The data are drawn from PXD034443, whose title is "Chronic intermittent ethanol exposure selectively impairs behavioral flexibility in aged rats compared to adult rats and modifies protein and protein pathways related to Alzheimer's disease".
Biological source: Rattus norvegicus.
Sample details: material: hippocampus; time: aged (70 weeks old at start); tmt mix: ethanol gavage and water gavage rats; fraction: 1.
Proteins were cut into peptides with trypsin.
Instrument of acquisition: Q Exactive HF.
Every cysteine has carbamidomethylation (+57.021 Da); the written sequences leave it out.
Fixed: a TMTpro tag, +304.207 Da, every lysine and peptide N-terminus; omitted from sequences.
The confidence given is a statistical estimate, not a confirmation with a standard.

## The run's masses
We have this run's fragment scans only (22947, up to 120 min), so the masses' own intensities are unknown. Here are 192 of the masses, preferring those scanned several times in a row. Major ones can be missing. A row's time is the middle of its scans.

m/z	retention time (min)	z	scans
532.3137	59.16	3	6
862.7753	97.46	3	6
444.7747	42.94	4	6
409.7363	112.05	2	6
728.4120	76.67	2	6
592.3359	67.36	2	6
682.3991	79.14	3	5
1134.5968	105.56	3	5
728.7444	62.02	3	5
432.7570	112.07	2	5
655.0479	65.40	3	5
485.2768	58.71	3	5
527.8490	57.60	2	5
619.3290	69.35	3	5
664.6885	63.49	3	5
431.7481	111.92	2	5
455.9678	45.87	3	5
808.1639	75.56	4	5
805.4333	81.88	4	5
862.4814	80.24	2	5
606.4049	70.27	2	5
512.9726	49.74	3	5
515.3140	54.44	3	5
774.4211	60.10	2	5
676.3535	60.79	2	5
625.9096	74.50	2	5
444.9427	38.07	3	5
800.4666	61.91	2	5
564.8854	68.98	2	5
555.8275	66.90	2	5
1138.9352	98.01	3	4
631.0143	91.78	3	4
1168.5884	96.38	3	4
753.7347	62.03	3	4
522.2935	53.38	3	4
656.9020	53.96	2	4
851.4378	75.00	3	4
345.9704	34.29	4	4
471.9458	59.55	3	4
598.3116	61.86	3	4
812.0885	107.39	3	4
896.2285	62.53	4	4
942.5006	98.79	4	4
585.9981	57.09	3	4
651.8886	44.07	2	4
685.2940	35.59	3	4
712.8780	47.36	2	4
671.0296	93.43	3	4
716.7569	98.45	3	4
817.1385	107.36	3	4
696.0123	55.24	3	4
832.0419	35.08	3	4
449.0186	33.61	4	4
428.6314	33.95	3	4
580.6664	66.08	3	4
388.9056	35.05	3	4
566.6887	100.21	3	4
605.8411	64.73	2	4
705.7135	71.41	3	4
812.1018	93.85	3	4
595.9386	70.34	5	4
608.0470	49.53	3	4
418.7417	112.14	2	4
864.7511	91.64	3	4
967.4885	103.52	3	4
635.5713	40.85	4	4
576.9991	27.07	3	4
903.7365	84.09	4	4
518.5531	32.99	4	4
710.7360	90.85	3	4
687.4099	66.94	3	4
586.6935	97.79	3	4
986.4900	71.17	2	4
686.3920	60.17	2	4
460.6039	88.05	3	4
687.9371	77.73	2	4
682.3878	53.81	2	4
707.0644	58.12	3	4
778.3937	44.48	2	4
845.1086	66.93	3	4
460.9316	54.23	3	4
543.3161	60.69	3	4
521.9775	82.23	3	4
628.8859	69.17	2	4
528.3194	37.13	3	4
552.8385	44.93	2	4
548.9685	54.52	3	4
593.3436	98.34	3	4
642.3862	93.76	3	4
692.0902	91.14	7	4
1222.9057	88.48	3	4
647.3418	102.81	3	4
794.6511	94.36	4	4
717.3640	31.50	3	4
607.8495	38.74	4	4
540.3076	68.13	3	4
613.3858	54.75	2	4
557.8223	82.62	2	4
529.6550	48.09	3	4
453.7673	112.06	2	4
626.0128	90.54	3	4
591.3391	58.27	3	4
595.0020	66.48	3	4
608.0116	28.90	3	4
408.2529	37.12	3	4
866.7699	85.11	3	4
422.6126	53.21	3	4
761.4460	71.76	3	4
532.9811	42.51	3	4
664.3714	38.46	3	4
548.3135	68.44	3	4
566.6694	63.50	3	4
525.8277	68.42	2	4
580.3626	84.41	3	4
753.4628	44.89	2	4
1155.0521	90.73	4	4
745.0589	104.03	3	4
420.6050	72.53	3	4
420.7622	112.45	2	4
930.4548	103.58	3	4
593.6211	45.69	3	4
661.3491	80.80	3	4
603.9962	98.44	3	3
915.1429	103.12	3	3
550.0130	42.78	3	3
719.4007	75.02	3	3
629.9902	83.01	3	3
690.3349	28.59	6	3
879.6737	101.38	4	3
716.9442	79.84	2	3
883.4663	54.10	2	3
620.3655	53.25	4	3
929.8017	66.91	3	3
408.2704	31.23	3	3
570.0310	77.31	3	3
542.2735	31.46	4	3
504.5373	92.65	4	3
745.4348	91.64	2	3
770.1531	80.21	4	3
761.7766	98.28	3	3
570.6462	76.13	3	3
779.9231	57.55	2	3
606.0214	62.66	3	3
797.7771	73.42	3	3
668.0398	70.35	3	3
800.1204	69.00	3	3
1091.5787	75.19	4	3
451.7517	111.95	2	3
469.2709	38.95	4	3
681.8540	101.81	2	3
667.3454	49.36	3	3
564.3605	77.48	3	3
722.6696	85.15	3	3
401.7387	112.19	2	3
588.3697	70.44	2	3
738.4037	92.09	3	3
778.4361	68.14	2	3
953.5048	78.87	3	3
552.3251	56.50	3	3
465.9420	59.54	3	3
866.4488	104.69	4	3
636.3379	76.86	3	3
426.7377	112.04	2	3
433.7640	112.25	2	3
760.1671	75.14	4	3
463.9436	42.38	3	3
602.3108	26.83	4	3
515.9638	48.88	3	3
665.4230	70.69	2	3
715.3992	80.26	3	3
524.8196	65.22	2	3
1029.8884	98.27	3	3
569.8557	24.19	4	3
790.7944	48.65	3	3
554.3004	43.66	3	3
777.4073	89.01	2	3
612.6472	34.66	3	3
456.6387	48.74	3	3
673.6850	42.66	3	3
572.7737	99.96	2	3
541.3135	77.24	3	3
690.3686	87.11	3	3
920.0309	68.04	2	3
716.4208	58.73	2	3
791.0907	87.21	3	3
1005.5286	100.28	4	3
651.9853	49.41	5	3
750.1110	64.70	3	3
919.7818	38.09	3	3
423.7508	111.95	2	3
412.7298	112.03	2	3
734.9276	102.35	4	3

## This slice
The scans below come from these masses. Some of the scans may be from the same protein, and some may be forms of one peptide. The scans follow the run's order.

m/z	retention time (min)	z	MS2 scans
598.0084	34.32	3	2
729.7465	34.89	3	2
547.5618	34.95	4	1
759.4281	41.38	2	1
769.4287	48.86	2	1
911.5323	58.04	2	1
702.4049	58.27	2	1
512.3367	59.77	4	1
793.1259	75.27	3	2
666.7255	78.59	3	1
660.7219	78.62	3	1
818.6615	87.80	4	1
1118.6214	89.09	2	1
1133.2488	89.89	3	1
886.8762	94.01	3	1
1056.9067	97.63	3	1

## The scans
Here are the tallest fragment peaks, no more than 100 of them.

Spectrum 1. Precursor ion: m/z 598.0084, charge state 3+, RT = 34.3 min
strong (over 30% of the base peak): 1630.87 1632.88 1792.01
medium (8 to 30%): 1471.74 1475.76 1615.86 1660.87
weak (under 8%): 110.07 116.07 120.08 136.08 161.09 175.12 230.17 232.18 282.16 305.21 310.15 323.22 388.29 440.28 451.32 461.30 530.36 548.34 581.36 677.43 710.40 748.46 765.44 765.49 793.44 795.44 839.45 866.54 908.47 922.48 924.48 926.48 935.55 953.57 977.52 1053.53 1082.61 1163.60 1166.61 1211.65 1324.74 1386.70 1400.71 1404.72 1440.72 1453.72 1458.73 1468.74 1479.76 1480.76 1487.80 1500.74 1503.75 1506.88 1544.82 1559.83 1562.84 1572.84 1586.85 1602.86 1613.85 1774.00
Possible identities: {"YIEESTASKR": "fairly confident"}
Protein: Mitochondrial proton/calcium exchanger protein (Letm1, Q5XIN6)
Peaks accounted for: imm(Y) 136.08; y1 175.12; tag ion 305.21; a1 440.28; b2 581.36; y3-NH3 677.43; b3 710.40; y4-NH3 748.46; y4 765.49; b4 839.45; y5 866.54; b5-H2O 908.47; b5 926.48; y6 953.57; y7 1082.61; y8 1211.65; y9 1324.74; precursor 1792.01

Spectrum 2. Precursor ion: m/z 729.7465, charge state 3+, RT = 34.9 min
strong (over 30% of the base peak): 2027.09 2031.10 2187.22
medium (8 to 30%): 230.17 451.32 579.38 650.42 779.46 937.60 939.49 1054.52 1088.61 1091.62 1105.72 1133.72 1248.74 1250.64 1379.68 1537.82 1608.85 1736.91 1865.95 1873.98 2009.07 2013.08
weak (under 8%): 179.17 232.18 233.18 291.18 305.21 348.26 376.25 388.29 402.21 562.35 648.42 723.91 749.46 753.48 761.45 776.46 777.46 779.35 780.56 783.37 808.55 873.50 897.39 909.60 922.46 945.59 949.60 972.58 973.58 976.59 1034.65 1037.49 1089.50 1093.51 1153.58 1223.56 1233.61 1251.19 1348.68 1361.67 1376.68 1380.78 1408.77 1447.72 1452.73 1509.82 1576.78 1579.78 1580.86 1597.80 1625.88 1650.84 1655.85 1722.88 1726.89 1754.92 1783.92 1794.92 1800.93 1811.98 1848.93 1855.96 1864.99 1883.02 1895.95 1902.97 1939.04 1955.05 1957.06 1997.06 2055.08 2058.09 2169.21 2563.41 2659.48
Possible identities: {"AKEPVDCEAQK": "confident"}
Protein: Calsyntenin-3 (Clstn3, Q8R553)
Peaks accounted for: tag ion 305.21; a1 348.26; b1 376.25; y1 451.32; y2-NH3 562.35; y2 579.38; y3 650.42; y4-H2O 761.45; y4 779.46; a2 780.56; b2 808.55; a3 909.60; y5-NH3 922.46; b3 937.60; y5 939.49; b4 1034.65; y6-NH3 1037.49; y6 1054.52; a5 1105.72; b5 1133.72; y7 1153.58; y8-NH3 1233.61; b6 1248.74; y8 1250.64; y9-H2O 1361.67; y9 1379.68; a7 1380.78; b7 1408.77; a8 1509.82; b8 1537.82; a9 1580.86; b9 1608.85; b10 1736.91; y10 1811.98; precursor 2187.22

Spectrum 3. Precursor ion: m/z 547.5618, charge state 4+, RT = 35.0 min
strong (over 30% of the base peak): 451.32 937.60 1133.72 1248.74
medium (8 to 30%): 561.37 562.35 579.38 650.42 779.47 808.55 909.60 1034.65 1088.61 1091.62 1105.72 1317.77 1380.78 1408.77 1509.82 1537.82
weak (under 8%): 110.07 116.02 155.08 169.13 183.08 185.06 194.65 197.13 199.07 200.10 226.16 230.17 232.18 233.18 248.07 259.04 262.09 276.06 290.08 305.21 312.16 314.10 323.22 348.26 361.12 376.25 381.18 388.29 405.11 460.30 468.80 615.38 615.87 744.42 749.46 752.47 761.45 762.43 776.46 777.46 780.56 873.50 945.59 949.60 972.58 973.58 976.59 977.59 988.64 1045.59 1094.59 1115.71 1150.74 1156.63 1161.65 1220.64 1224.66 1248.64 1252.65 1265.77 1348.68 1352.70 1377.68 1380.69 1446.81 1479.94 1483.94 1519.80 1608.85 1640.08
Same neutral mass as scan 2, in a different charge state and at about the same time. The peaks in common include that scan's b6, b7, b8, b9, y1, y2, y3 and y4.
Possible identities: {"AKEPVDCEAQK": "confident"}
Protein: Calsyntenin-3 (Clstn3, Q8R553)
Peaks accounted for: int(PV-CO) 169.13; int(PV) 197.13; int(AQ) 200.10; y1^2 226.16; int(DC-CO) 248.07; int(CE-CO) 262.09; int(DC) 276.06; int(CE) 290.08; tag ion 305.21; int(PVD) 312.16; a1 348.26; int(CEA) 361.12; b1 376.25; int(DCE) 405.11; y1 451.32; b3-H2O^2 460.30; y2-H2O 561.37; y2-NH3 562.35; y2 579.38; b6-H2O^2 615.87; y3 650.42; y4-H2O 761.45; y4-NH3 762.43; y4 779.47; a2 780.56; b2 808.55; a3 909.60; b3 937.60; b4 1034.65; a5 1105.72; b5-H2O 1115.71; b5 1133.72; b6 1248.74; a7 1380.78; b7 1408.77; a8 1509.82; b8-H2O 1519.80; b8 1537.82; b9 1608.85

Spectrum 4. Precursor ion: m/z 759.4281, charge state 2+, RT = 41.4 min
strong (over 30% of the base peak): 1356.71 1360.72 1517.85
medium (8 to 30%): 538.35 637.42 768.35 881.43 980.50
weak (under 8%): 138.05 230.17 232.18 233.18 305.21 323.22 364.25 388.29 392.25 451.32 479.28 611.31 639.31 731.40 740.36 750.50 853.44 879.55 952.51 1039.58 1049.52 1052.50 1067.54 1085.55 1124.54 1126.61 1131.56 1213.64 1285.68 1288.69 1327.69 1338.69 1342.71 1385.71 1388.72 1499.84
Possible identities: {"SSCEIVSK": "confident"}
Protein: E3 ubiquitin-protein ligase HACE1 (Hace1, D3ZBM7)
Peaks accounted for: tag ion 305.21; a1 364.25; b1 392.25; y1 451.32; b2 479.28; y2 538.35; a3 611.31; y3 637.42; b3 639.31; a4 740.36; y4 750.50; b4 768.35; a5 853.44; y5 879.55; b5 881.43; a6 952.51; b6 980.50; y6 1039.58; b7-H2O 1049.52; b7 1067.54; y7 1126.61; precursor 1517.85

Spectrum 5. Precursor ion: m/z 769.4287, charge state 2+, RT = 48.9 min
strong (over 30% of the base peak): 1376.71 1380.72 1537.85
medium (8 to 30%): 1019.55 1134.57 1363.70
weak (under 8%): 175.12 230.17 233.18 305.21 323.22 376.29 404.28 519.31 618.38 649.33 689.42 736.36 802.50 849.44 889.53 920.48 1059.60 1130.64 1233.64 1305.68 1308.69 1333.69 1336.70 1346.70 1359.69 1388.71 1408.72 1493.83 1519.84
Possible identities: {"VDVAISTSAQSR": "confident"}
Protein: COMM domain-containing protein 5 (Commd5, Q9ERR2)
Peaks accounted for: y1 175.12; tag ion 305.21; a1 376.29; b1 404.28; b2 519.31; b3 618.38; y6 649.33; b4 689.42; y7 736.36; b5 802.50; y8 849.44; b6 889.53; y9 920.48; y10 1019.55; b8-H2O 1059.60; b9-H2O 1130.64; y11 1134.57; precursor 1537.85

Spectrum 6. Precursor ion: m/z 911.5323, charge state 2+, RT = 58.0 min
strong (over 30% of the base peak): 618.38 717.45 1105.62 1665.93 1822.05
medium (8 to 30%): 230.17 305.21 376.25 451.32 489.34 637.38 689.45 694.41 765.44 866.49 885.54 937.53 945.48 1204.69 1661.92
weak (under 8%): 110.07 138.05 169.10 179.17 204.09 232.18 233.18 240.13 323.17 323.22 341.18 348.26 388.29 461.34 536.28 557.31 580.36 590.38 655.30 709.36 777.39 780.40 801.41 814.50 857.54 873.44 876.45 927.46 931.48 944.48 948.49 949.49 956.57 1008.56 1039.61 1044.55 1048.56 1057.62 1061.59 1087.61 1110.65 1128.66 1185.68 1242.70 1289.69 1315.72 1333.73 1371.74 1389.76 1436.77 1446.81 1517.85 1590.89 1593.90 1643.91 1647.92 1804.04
Possible identities: {"ALEVPAATAGGEK": "confident"}
Protein: Lethal(2) giant larvae protein homolog 1 (Llgl1, Q8K4K5)
Peaks accounted for: int(PA) 169.10; int(PAA) 240.13; tag ion 305.21; int(PAAT) 341.18; a1 348.26; b1 376.25; y1 451.32; a2 461.34; b2 489.34; y2 580.36; a3 590.38; b3 618.38; y3 637.38; a4 689.45; y4 694.41; b4 717.45; y5 765.44; b5 814.50; a6 857.54; y6 866.49; b6 885.54; y7 937.53; b7 956.57; y8 1008.56; b8-H2O 1039.61; b8 1057.62; y9-H2O 1087.61; y9 1105.62; b9-H2O 1110.65; b9 1128.66; b10 1185.68; y10 1204.69; b11 1242.70; y11-H2O 1315.72; y11 1333.73; b12 1371.74; y12 1446.81; precursor 1822.05

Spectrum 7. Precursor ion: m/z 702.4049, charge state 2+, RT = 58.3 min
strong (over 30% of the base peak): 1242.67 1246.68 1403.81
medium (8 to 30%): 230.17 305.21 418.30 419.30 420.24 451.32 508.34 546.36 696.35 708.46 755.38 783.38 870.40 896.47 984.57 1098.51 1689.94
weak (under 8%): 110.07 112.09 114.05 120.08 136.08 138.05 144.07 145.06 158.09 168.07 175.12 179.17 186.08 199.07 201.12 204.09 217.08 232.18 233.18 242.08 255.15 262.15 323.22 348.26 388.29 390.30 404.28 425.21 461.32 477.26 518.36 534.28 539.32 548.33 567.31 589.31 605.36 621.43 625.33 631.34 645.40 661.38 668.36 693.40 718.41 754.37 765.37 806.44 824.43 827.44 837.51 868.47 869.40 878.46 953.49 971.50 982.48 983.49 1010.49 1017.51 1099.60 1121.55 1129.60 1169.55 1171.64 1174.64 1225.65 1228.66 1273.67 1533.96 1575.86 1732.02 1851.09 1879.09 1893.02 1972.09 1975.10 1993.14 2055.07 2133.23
Possible identities: {"DFESLGK": "confident"}
Protein: Calsyntenin-3 (Clstn3, Q8R553)
Peaks accounted for: imm(F) 120.08; tag ion 305.21; b1 420.24; y1 451.32; y2 508.34; a2 539.32; b2 567.31; y3 621.43; a3 668.36; precursor-H2O^2 693.40; b3 696.35; y4 708.46; b4-H2O 765.37; b4 783.38; y5 837.51; a5 868.47; b5-H2O 878.46; b5 896.47; b6 953.49; y6 984.57; precursor 1403.81

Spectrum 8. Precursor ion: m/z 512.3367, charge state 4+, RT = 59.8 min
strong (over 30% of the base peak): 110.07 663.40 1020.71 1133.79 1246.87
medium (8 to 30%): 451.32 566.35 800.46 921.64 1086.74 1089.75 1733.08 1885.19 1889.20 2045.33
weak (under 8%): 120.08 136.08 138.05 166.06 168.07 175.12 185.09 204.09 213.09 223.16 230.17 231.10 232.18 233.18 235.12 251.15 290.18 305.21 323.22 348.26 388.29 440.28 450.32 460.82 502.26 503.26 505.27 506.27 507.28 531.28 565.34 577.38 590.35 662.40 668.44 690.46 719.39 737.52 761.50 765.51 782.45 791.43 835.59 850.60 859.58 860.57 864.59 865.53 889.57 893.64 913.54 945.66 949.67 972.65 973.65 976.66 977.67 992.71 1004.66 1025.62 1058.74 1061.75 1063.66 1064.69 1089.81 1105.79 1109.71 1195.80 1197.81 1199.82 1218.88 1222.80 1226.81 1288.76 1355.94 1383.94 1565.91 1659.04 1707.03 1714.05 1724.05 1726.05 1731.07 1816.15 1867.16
Possible identities: {"KLAVLLHPDK": "confident"}
Protein: DnaJ homolog subfamily C member 27 (Dnajc27, Q6IML7)
Peaks accounted for: imm(H) 110.07; int(PD-CO) 185.09; int(PD) 213.09; int(LH-CO) 223.16; int(HP) 235.12; int(LH) 251.15; tag ion 305.21; y1 451.32; y2 566.35; y3 663.40; b1 737.52; y4-H2O 782.45; y4 800.46; b2 850.60; a3 893.64; y5 913.54; b3 921.64; a4 992.71; b4 1020.71; a5 1105.79; b5 1133.79; a6 1218.88; b6 1246.87; a7 1355.94; b7 1383.94

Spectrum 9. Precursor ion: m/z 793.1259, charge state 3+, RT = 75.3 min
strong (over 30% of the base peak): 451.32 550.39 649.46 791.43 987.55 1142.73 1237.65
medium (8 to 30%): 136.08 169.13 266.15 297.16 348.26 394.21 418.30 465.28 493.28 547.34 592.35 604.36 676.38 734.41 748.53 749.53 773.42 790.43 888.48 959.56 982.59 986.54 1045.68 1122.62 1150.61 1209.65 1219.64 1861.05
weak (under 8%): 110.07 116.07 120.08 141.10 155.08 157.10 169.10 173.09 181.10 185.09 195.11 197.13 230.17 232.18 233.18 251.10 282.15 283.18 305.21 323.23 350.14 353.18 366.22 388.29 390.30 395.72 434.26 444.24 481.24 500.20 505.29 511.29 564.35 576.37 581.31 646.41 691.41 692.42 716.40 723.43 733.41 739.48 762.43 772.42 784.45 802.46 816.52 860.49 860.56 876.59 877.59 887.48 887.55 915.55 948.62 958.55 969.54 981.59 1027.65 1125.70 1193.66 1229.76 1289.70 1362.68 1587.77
Possible identities: {"LEEGGPVYSPPAQVVVK": "confident"}
Protein: Mitochondrial proton/calcium exchanger protein (Letm1, Q5XIN6)
Peaks accounted for: imm(Y) 136.08; int(PPA) 266.15; int(SPP) 282.15; int(PAQ) 297.16; tag ion 305.21; int(SPPA) 353.18; a1 390.30; int(PPAQ) 394.21; b1 418.30; y1 451.32; int(PPAQV) 493.28; b2 547.34; y2 550.39; int(PPAQVV) 592.35; y3 649.46; b3 676.38; b4 733.41; y4 748.53; a5 762.43; b5-H2O 772.42; b5 790.43; y5 876.59; b6 887.48; a7 958.55; b7 986.54; y7-NH3 1027.65

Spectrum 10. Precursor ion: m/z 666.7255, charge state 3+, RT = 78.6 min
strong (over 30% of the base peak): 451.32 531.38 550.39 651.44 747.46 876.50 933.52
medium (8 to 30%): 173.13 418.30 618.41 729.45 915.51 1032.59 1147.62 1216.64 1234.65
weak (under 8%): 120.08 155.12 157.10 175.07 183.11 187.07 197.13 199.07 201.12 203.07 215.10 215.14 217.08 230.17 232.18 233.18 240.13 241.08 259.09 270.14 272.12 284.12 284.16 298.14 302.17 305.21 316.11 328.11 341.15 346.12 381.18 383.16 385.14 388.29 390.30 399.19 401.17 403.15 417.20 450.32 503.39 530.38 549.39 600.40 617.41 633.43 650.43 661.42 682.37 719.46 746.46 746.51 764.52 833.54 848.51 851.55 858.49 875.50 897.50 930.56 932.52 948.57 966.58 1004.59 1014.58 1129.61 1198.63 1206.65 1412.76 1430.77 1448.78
Possible identities: {"LISEEGVDSLTVK": "confident"}
Protein: Mitochondrial proton/calcium exchanger protein (Letm1, Q5XIN6)
Peaks accounted for: int(GV) 157.10; int(IS-CO) 173.13; int(DS-CO) 175.07; int(IS-H2O) 183.11; int(EG) 187.07; int(LT-H2O) 197.13; int(SE-H2O) 199.07; int(IS) 201.12; int(DS) 203.07; int(VD) 215.10; int(LT) 215.14; int(SE) 217.08; int(EE-H2O) 241.08; int(EE) 259.09; int(GVD) 272.12; int(SLT-H2O) 284.16; int(SLT) 302.17; tag ion 305.21; int(EEG) 316.11; int(SEE-H2O) 328.11; int(SEE) 346.12; a1 390.30; int(EGVD) 401.17; int(SEEG) 403.15; int(DSLT) 417.20; b1 418.30; y1 451.32; a2 503.39; b2 531.38; y2 550.39; b3-H2O 600.40; b3 618.41; y3-H2O 633.43; y3 651.44; y10-NH3^2 682.37; a4 719.46; b4-H2O 729.45; y4-H2O 746.51; b4 747.46; y4 764.52; y5-H2O 833.54; a5 848.51; y5 851.55; b5-H2O 858.49; b5 876.50; b6-H2O 915.51; b6 933.52; y6-H2O 948.57; y6 966.58; a7 1004.59; b7-H2O 1014.58; b7 1032.59; b8-H2O 1129.61; b8 1147.62; a9 1206.65; b9-H2O 1216.64; b9 1234.65; b11-H2O 1430.77; b11 1448.78

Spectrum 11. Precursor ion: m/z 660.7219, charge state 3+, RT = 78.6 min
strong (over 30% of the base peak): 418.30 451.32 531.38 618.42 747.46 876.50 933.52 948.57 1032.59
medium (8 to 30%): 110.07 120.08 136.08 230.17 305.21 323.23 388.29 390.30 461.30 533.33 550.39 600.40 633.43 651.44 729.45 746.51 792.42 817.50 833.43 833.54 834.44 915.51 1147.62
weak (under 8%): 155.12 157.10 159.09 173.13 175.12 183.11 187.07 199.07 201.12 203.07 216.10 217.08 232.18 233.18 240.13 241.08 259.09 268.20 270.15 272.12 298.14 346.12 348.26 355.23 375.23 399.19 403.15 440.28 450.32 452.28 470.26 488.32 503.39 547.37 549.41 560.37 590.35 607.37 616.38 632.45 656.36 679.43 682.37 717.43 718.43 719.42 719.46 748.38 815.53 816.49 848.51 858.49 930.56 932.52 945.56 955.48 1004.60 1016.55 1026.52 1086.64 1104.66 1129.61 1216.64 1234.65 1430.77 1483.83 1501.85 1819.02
Relative to scan 10, this peptide measures about 18.01 Da lighter. The peaks in common include scan 10's b4, b5, b6, b7, b8, b9, y1 and y2. Shifted by that mass: that scan's b11 to 1430.77, y3 to 633.43, y4 to 746.51, y5 to 833.54, y6 to 948.57.
Possible identities: {"LISEEGVDSLT[Dehydrated]VK": "leaning"}
Protein: Mitochondrial proton/calcium exchanger protein (Letm1, Q5XIN6), if the peptide is right
Peaks accounted for: int(T[Dehydrated]V-CO) 155.12; int(GV) 157.10; int(IS-CO) 173.13; int(T[Dehydrated]V) 183.11; int(EG) 187.07; int(SE-H2O) 199.07; int(IS) 201.12; int(DS) 203.07; int(SE) 217.08; int(EE-H2O) 241.08; int(EE) 259.09; int(GVD) 272.12; tag ion 305.21; int(SEE) 346.12; a1 390.30; int(DSLT[Dehydrated]) 399.19; int(SEEG) 403.15; b1 418.30; y1 451.32; a2 503.39; b2 531.38; y2 550.39; b3-H2O 600.40; b3 618.42; y3 633.43; a4 719.46; b4-H2O 729.45; y4 746.51; b4 747.46; y5-H2O 815.53; y5 833.54; a5 848.51; b5-H2O 858.49; b5 876.50; b6-H2O 915.51; y6-H2O 930.56; b6 933.52; y6 948.57; a7 1004.60; b7 1032.59; y8-H2O 1086.64; y8 1104.66; b8-H2O 1129.61; b8 1147.62; b9-H2O 1216.64; b9 1234.65; b11 1430.77

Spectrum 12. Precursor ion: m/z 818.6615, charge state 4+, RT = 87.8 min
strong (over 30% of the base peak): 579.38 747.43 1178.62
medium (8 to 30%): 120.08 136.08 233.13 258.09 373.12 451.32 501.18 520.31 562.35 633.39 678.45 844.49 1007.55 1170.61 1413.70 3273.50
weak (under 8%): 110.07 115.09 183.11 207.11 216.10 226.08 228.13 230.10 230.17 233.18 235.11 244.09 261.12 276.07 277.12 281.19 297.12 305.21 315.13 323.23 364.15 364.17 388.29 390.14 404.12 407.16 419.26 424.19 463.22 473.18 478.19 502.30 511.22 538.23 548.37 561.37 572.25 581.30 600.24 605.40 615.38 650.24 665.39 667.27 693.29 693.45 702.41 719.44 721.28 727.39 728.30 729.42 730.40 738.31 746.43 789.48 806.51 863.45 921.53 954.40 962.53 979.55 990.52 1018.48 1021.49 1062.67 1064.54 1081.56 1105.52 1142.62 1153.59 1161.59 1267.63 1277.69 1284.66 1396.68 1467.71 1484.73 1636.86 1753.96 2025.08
Possible identities: {"NTLNPYYNEAFSFEVPCDQVQK": "confident"}
Protein: Synaptotagmin-5 (Syt5, P47861)
Peaks accounted for: imm(F) 120.08; imm(Y) 136.08; int(FS-CO) 207.11; int(NE-CO) 216.10; int(NE-H2O) 226.08; int(LN) 228.13; int(PC-CO) 230.10; int(PY-CO) 233.13; int(FS) 235.11; int(NE) 244.09; int(PC) 258.09; int(PY) 261.12; int(CD) 276.07; int(NEA-H2O) 297.12; tag ion 305.21; int(NEA) 315.13; int(SFE) 364.15; int(PCD) 373.12; int(CDQ) 404.12; int(YNE) 407.16; b1 419.26; int(PYY) 424.19; y1 451.32; int(SFEV) 463.22; int(YNEA) 478.19; int(PCDQ) 501.18; b2-H2O 502.30; int(FSFE) 511.22; b2 520.31; int(NPYY) 538.23; y2-H2O 561.37; y2-NH3 562.35; y2 579.38; y7-NH3^2 581.30; int(PCDQV) 600.24; a3 605.40; b3-H2O 615.38; b3 633.39; int(PYYNE) 667.27; y3 678.45; a4 719.44; int(PCDQVQ) 728.30; b4-H2O 729.42; b4-NH3 730.40; int(PYYNEA) 738.31; b4 747.43; y4-NH3 789.48; y4 806.51; b5 844.49; y5 921.53; a6 979.55; b6-NH3 990.52; b6 1007.55; y6-NH3 1064.54; y6 1081.56; a7 1142.62; b7-NH3 1153.59; y7-NH3 1161.59; b7 1170.61; y7 1178.62; b8-NH3 1267.63; y8 1277.69; b8 1284.66; b9-NH3 1396.68; b9 1413.70; b10-NH3 1467.71; b10 1484.73

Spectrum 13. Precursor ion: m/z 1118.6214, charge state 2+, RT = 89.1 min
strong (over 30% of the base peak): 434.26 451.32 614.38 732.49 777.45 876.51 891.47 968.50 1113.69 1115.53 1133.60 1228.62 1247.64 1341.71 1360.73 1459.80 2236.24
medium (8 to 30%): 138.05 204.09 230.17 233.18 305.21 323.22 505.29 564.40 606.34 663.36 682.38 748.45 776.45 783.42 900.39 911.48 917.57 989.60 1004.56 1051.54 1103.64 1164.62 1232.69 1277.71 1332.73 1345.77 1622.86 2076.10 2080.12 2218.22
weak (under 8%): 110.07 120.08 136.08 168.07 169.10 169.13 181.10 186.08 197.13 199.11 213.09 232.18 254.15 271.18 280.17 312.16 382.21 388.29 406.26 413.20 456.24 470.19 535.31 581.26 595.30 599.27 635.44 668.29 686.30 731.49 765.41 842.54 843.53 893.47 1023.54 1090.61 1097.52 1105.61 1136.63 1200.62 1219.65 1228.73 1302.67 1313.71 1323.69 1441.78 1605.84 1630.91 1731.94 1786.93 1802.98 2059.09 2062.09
Possible identities: {"EATGIDLENIVYYK": "confident"}
Protein: F-actin monooxygenase (Mical3, A0A8I6A4K7)
Peaks accounted for: imm(Y) 136.08; tag ion 305.21; a1 406.26; b1 434.26; y1 451.32; int(ENIV) 456.24; b2 505.29; b3 606.34; y2 614.38; b4 663.36; a5 748.45; b5 776.45; y3 777.45; y4 876.51; b6 891.47; y5 989.60; b7 1004.56; y6 1103.64; a8 1105.61; b8 1133.60; a9 1219.65; y7 1232.69; b9 1247.64; a10 1332.73; y8 1345.77; b10 1360.73; b11-H2O 1441.78; b11 1459.80; b12-NH3 1605.84; b12 1622.86; y11 1630.91; y12 1731.94; y13 1802.98; precursor 2236.24

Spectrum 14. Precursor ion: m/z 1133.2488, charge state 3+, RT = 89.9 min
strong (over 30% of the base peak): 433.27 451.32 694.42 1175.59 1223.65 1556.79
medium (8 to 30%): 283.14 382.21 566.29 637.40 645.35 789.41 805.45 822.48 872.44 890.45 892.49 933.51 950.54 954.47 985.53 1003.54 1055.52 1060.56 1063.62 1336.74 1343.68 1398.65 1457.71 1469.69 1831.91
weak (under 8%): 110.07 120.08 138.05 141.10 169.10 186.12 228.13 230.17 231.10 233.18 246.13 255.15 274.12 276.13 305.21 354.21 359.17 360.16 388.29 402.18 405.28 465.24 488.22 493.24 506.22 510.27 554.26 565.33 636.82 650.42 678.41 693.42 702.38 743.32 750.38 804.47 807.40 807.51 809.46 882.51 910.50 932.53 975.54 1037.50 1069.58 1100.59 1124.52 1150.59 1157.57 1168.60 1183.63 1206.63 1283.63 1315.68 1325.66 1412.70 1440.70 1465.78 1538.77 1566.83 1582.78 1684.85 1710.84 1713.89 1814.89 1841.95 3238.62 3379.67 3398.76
Possible identities: {"QPDGSTLGDPANVQFTEICIQQGWK": "confident"}
Protein: Nitric oxide synthase 1 (Nos1, P29476)
Peaks accounted for: imm(F) 120.08; int(PA-CO) 141.10; int(PA) 169.10; int(VQ) 228.13; int(TE) 231.10; int(IC-CO) 246.13; int(IC) 274.12; int(QF) 276.13; int(PAN) 283.14; tag ion 305.21; int(PANV) 382.21; int(CIQ) 402.18; a1 405.28; b1 433.27; y1 451.32; int(QFTE) 506.22; int(PANVQ) 510.27; y2 637.40; b3 645.35; y3 694.42; b4 702.38; b5 789.41; y4-H2O 804.47; y4-NH3 805.45; y4 822.48; b6-H2O 872.44; b6 890.45; y5-NH3 933.51; y5 950.54; a7 975.54; b7-H2O 985.53; b7 1003.54; b8 1060.56; y6 1063.62; b9-H2O 1157.57; b9 1175.59; y7-NH3 1206.63; y7 1223.65; a11 1315.68; b11-H2O 1325.66; y8 1336.74; b11 1343.68; b12-NH3 1440.70; b12 1457.71; y9 1465.78; b13-H2O 1538.77; b13 1556.79; y10 1566.83; b14 1684.85; y11 1713.89; b15-NH3 1814.89; b15 1831.91; y12 1841.95

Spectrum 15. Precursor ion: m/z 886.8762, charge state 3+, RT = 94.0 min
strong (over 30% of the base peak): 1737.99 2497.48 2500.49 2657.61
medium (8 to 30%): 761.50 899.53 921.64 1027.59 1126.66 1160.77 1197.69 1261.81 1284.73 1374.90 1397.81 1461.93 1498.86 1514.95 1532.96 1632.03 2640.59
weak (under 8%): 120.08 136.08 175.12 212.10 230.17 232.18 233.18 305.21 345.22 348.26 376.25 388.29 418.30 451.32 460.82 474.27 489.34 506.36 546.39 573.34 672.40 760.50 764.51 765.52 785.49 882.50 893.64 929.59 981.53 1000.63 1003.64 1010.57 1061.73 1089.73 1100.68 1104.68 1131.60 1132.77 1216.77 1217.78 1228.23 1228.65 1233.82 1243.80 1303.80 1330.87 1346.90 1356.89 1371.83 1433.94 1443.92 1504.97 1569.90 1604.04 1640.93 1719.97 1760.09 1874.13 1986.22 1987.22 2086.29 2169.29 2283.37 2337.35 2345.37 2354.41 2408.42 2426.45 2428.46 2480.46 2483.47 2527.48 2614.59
Possible identities: {"ALKPAATLSAVQNLVVEGLR": "confident"}
Protein: AMSH-like protease (Stambpl1, B0BMZ5)
Peaks accounted for: y1 175.12; tag ion 305.21; y3 345.22; a1 348.26; b1 376.25; y4 474.27; b2 489.34; int(LK) 546.39; y5 573.34; y6 672.40; y7 785.49; y8-NH3 882.50; a3 893.64; y8 899.53; b3 921.64; y9-NH3 1010.57; y9 1027.59; a5 1061.73; b5 1089.73; y10 1126.66; a6 1132.77; b6 1160.77; y11 1197.69; a7 1233.82; b7-H2O 1243.80; b7 1261.81; y12 1284.73; a8 1346.90; b8-H2O 1356.89; b8 1374.90; y13 1397.81; a9 1433.94; b9-H2O 1443.92; b9 1461.93; y14 1498.86; a10 1504.97; b10-H2O 1514.95; b10 1532.96; y15 1569.90; a11 1604.04; b11 1632.03; y16 1640.93; y17-H2O 1719.97; y17 1737.99; b12 1760.09; b13 1874.13; b14 1987.22; b15 2086.29; y19 2283.37; b18-NH3 2354.41

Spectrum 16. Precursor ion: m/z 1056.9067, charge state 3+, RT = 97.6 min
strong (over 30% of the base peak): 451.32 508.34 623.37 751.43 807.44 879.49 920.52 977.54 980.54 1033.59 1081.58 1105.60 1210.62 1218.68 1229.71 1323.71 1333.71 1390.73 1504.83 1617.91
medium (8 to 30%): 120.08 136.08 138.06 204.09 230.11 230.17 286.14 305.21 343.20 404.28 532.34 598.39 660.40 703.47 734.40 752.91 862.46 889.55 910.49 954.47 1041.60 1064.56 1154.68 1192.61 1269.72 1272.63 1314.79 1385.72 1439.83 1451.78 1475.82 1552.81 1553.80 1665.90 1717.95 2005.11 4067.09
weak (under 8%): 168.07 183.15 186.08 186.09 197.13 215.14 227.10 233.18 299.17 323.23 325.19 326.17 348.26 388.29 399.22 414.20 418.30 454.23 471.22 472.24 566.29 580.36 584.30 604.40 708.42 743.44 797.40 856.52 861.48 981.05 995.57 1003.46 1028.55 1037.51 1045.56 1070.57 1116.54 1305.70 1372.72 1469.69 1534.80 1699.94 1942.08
Possible identities: {"VQQM[Oxidation]IGQIDGLITQLETTQQN[Deamidated]GK": "confident"}
Protein: Mitochondrial proton/calcium exchanger protein (Letm1, Q5XIN6)
Peaks accounted for: int(GQ) 186.09; int(IT-H2O) 197.13; int(IT) 215.14; int(TQ) 230.11; int(IDG) 286.14; int(IGQ) 299.17; tag ion 305.21; int(ITQ-H2O) 325.19; int(ITQ) 343.20; int(IDGL) 399.22; b1 404.28; int(GQID) 414.20; y1 451.32; int(TQLE) 472.24; y2 508.34; b2 532.34; y3 623.37; b3 660.40; y4-NH3 734.40; b4-CH4SO 743.44; y4 751.43; b4 807.44; b5-CH4SO 856.52; y5-NH3 862.46; y5 879.49; b5 920.52; b6 977.54; y6 980.54; b7-CH4SO 1041.60; y7-NH3 1064.56; y7 1081.58; b7 1105.60; b8-CH4SO 1154.68; y8-H2O 1192.61; y8 1210.62; b8 1218.68; b9-CH4SO 1269.72; y9-H2O 1305.70; y9 1323.71; b9 1333.71; b10-H2O 1372.72; b10 1390.73; b11-CH4SO 1439.83; y10 1451.78; y11-H2O 1534.80; y11 1552.81; y12 1665.90; b13-H2O 1699.94; b13 1717.95; b15-NH3 1942.08

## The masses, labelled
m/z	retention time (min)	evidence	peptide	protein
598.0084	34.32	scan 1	YIEESTASKR	Letm1
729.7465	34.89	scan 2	AKEPVDCEAQK	Clstn3
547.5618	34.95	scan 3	AKEPVDCEAQK	Clstn3
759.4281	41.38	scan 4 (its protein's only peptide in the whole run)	SSCEIVSK	Hace1 (rests on one peptide)
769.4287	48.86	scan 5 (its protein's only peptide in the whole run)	VDVAISTSAQSR	Commd5 (rests on one peptide)
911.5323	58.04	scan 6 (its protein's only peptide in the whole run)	ALEVPAATAGGEK	Llgl1 (rests on one peptide)
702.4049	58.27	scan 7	DFESLGK	Clstn3
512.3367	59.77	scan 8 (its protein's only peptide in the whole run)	KLAVLLHPDK	Dnajc27 (rests on one peptide)
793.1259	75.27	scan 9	LEEGGPVYSPPAQVVVK	Letm1
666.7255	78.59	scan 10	LISEEGVDSLTVK	Letm1
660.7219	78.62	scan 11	LISEEGVDSLT[Dehydrated]VK (uncertain)	Letm1, if the peptide is right
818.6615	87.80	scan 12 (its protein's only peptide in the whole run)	NTLNPYYNEAFSFEVPCDQVQK	Syt5 (rests on one peptide)
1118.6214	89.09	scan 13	EATGIDLENIVYYK	Mical3
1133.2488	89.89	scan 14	QPDGSTLGDPANVQFTEICIQQGWK	Nos1
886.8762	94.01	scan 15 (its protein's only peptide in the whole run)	ALKPAATLSAVQNLVVEGLR	Stambpl1 (rests on one peptide)
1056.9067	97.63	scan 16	VQQM[Oxidation]IGQIDGLITQLETTQQN[Deamidated]GK	Letm1

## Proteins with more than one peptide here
- Scans 1, 9, 10 and 16: 4 peptides of Mitochondrial proton/calcium exchanger protein (Letm1, Q5XIN6). These scans cover residues 133-149, 360-372, 597-606 and 611-633 of its 739 residues. Scan 11 may belong here too.
- Scans 2, 3 and 7: 2 peptides of Calsyntenin-3 (Clstn3, Q8R553). These scans cover residues 93-103 and 558-564 of its 957 residues.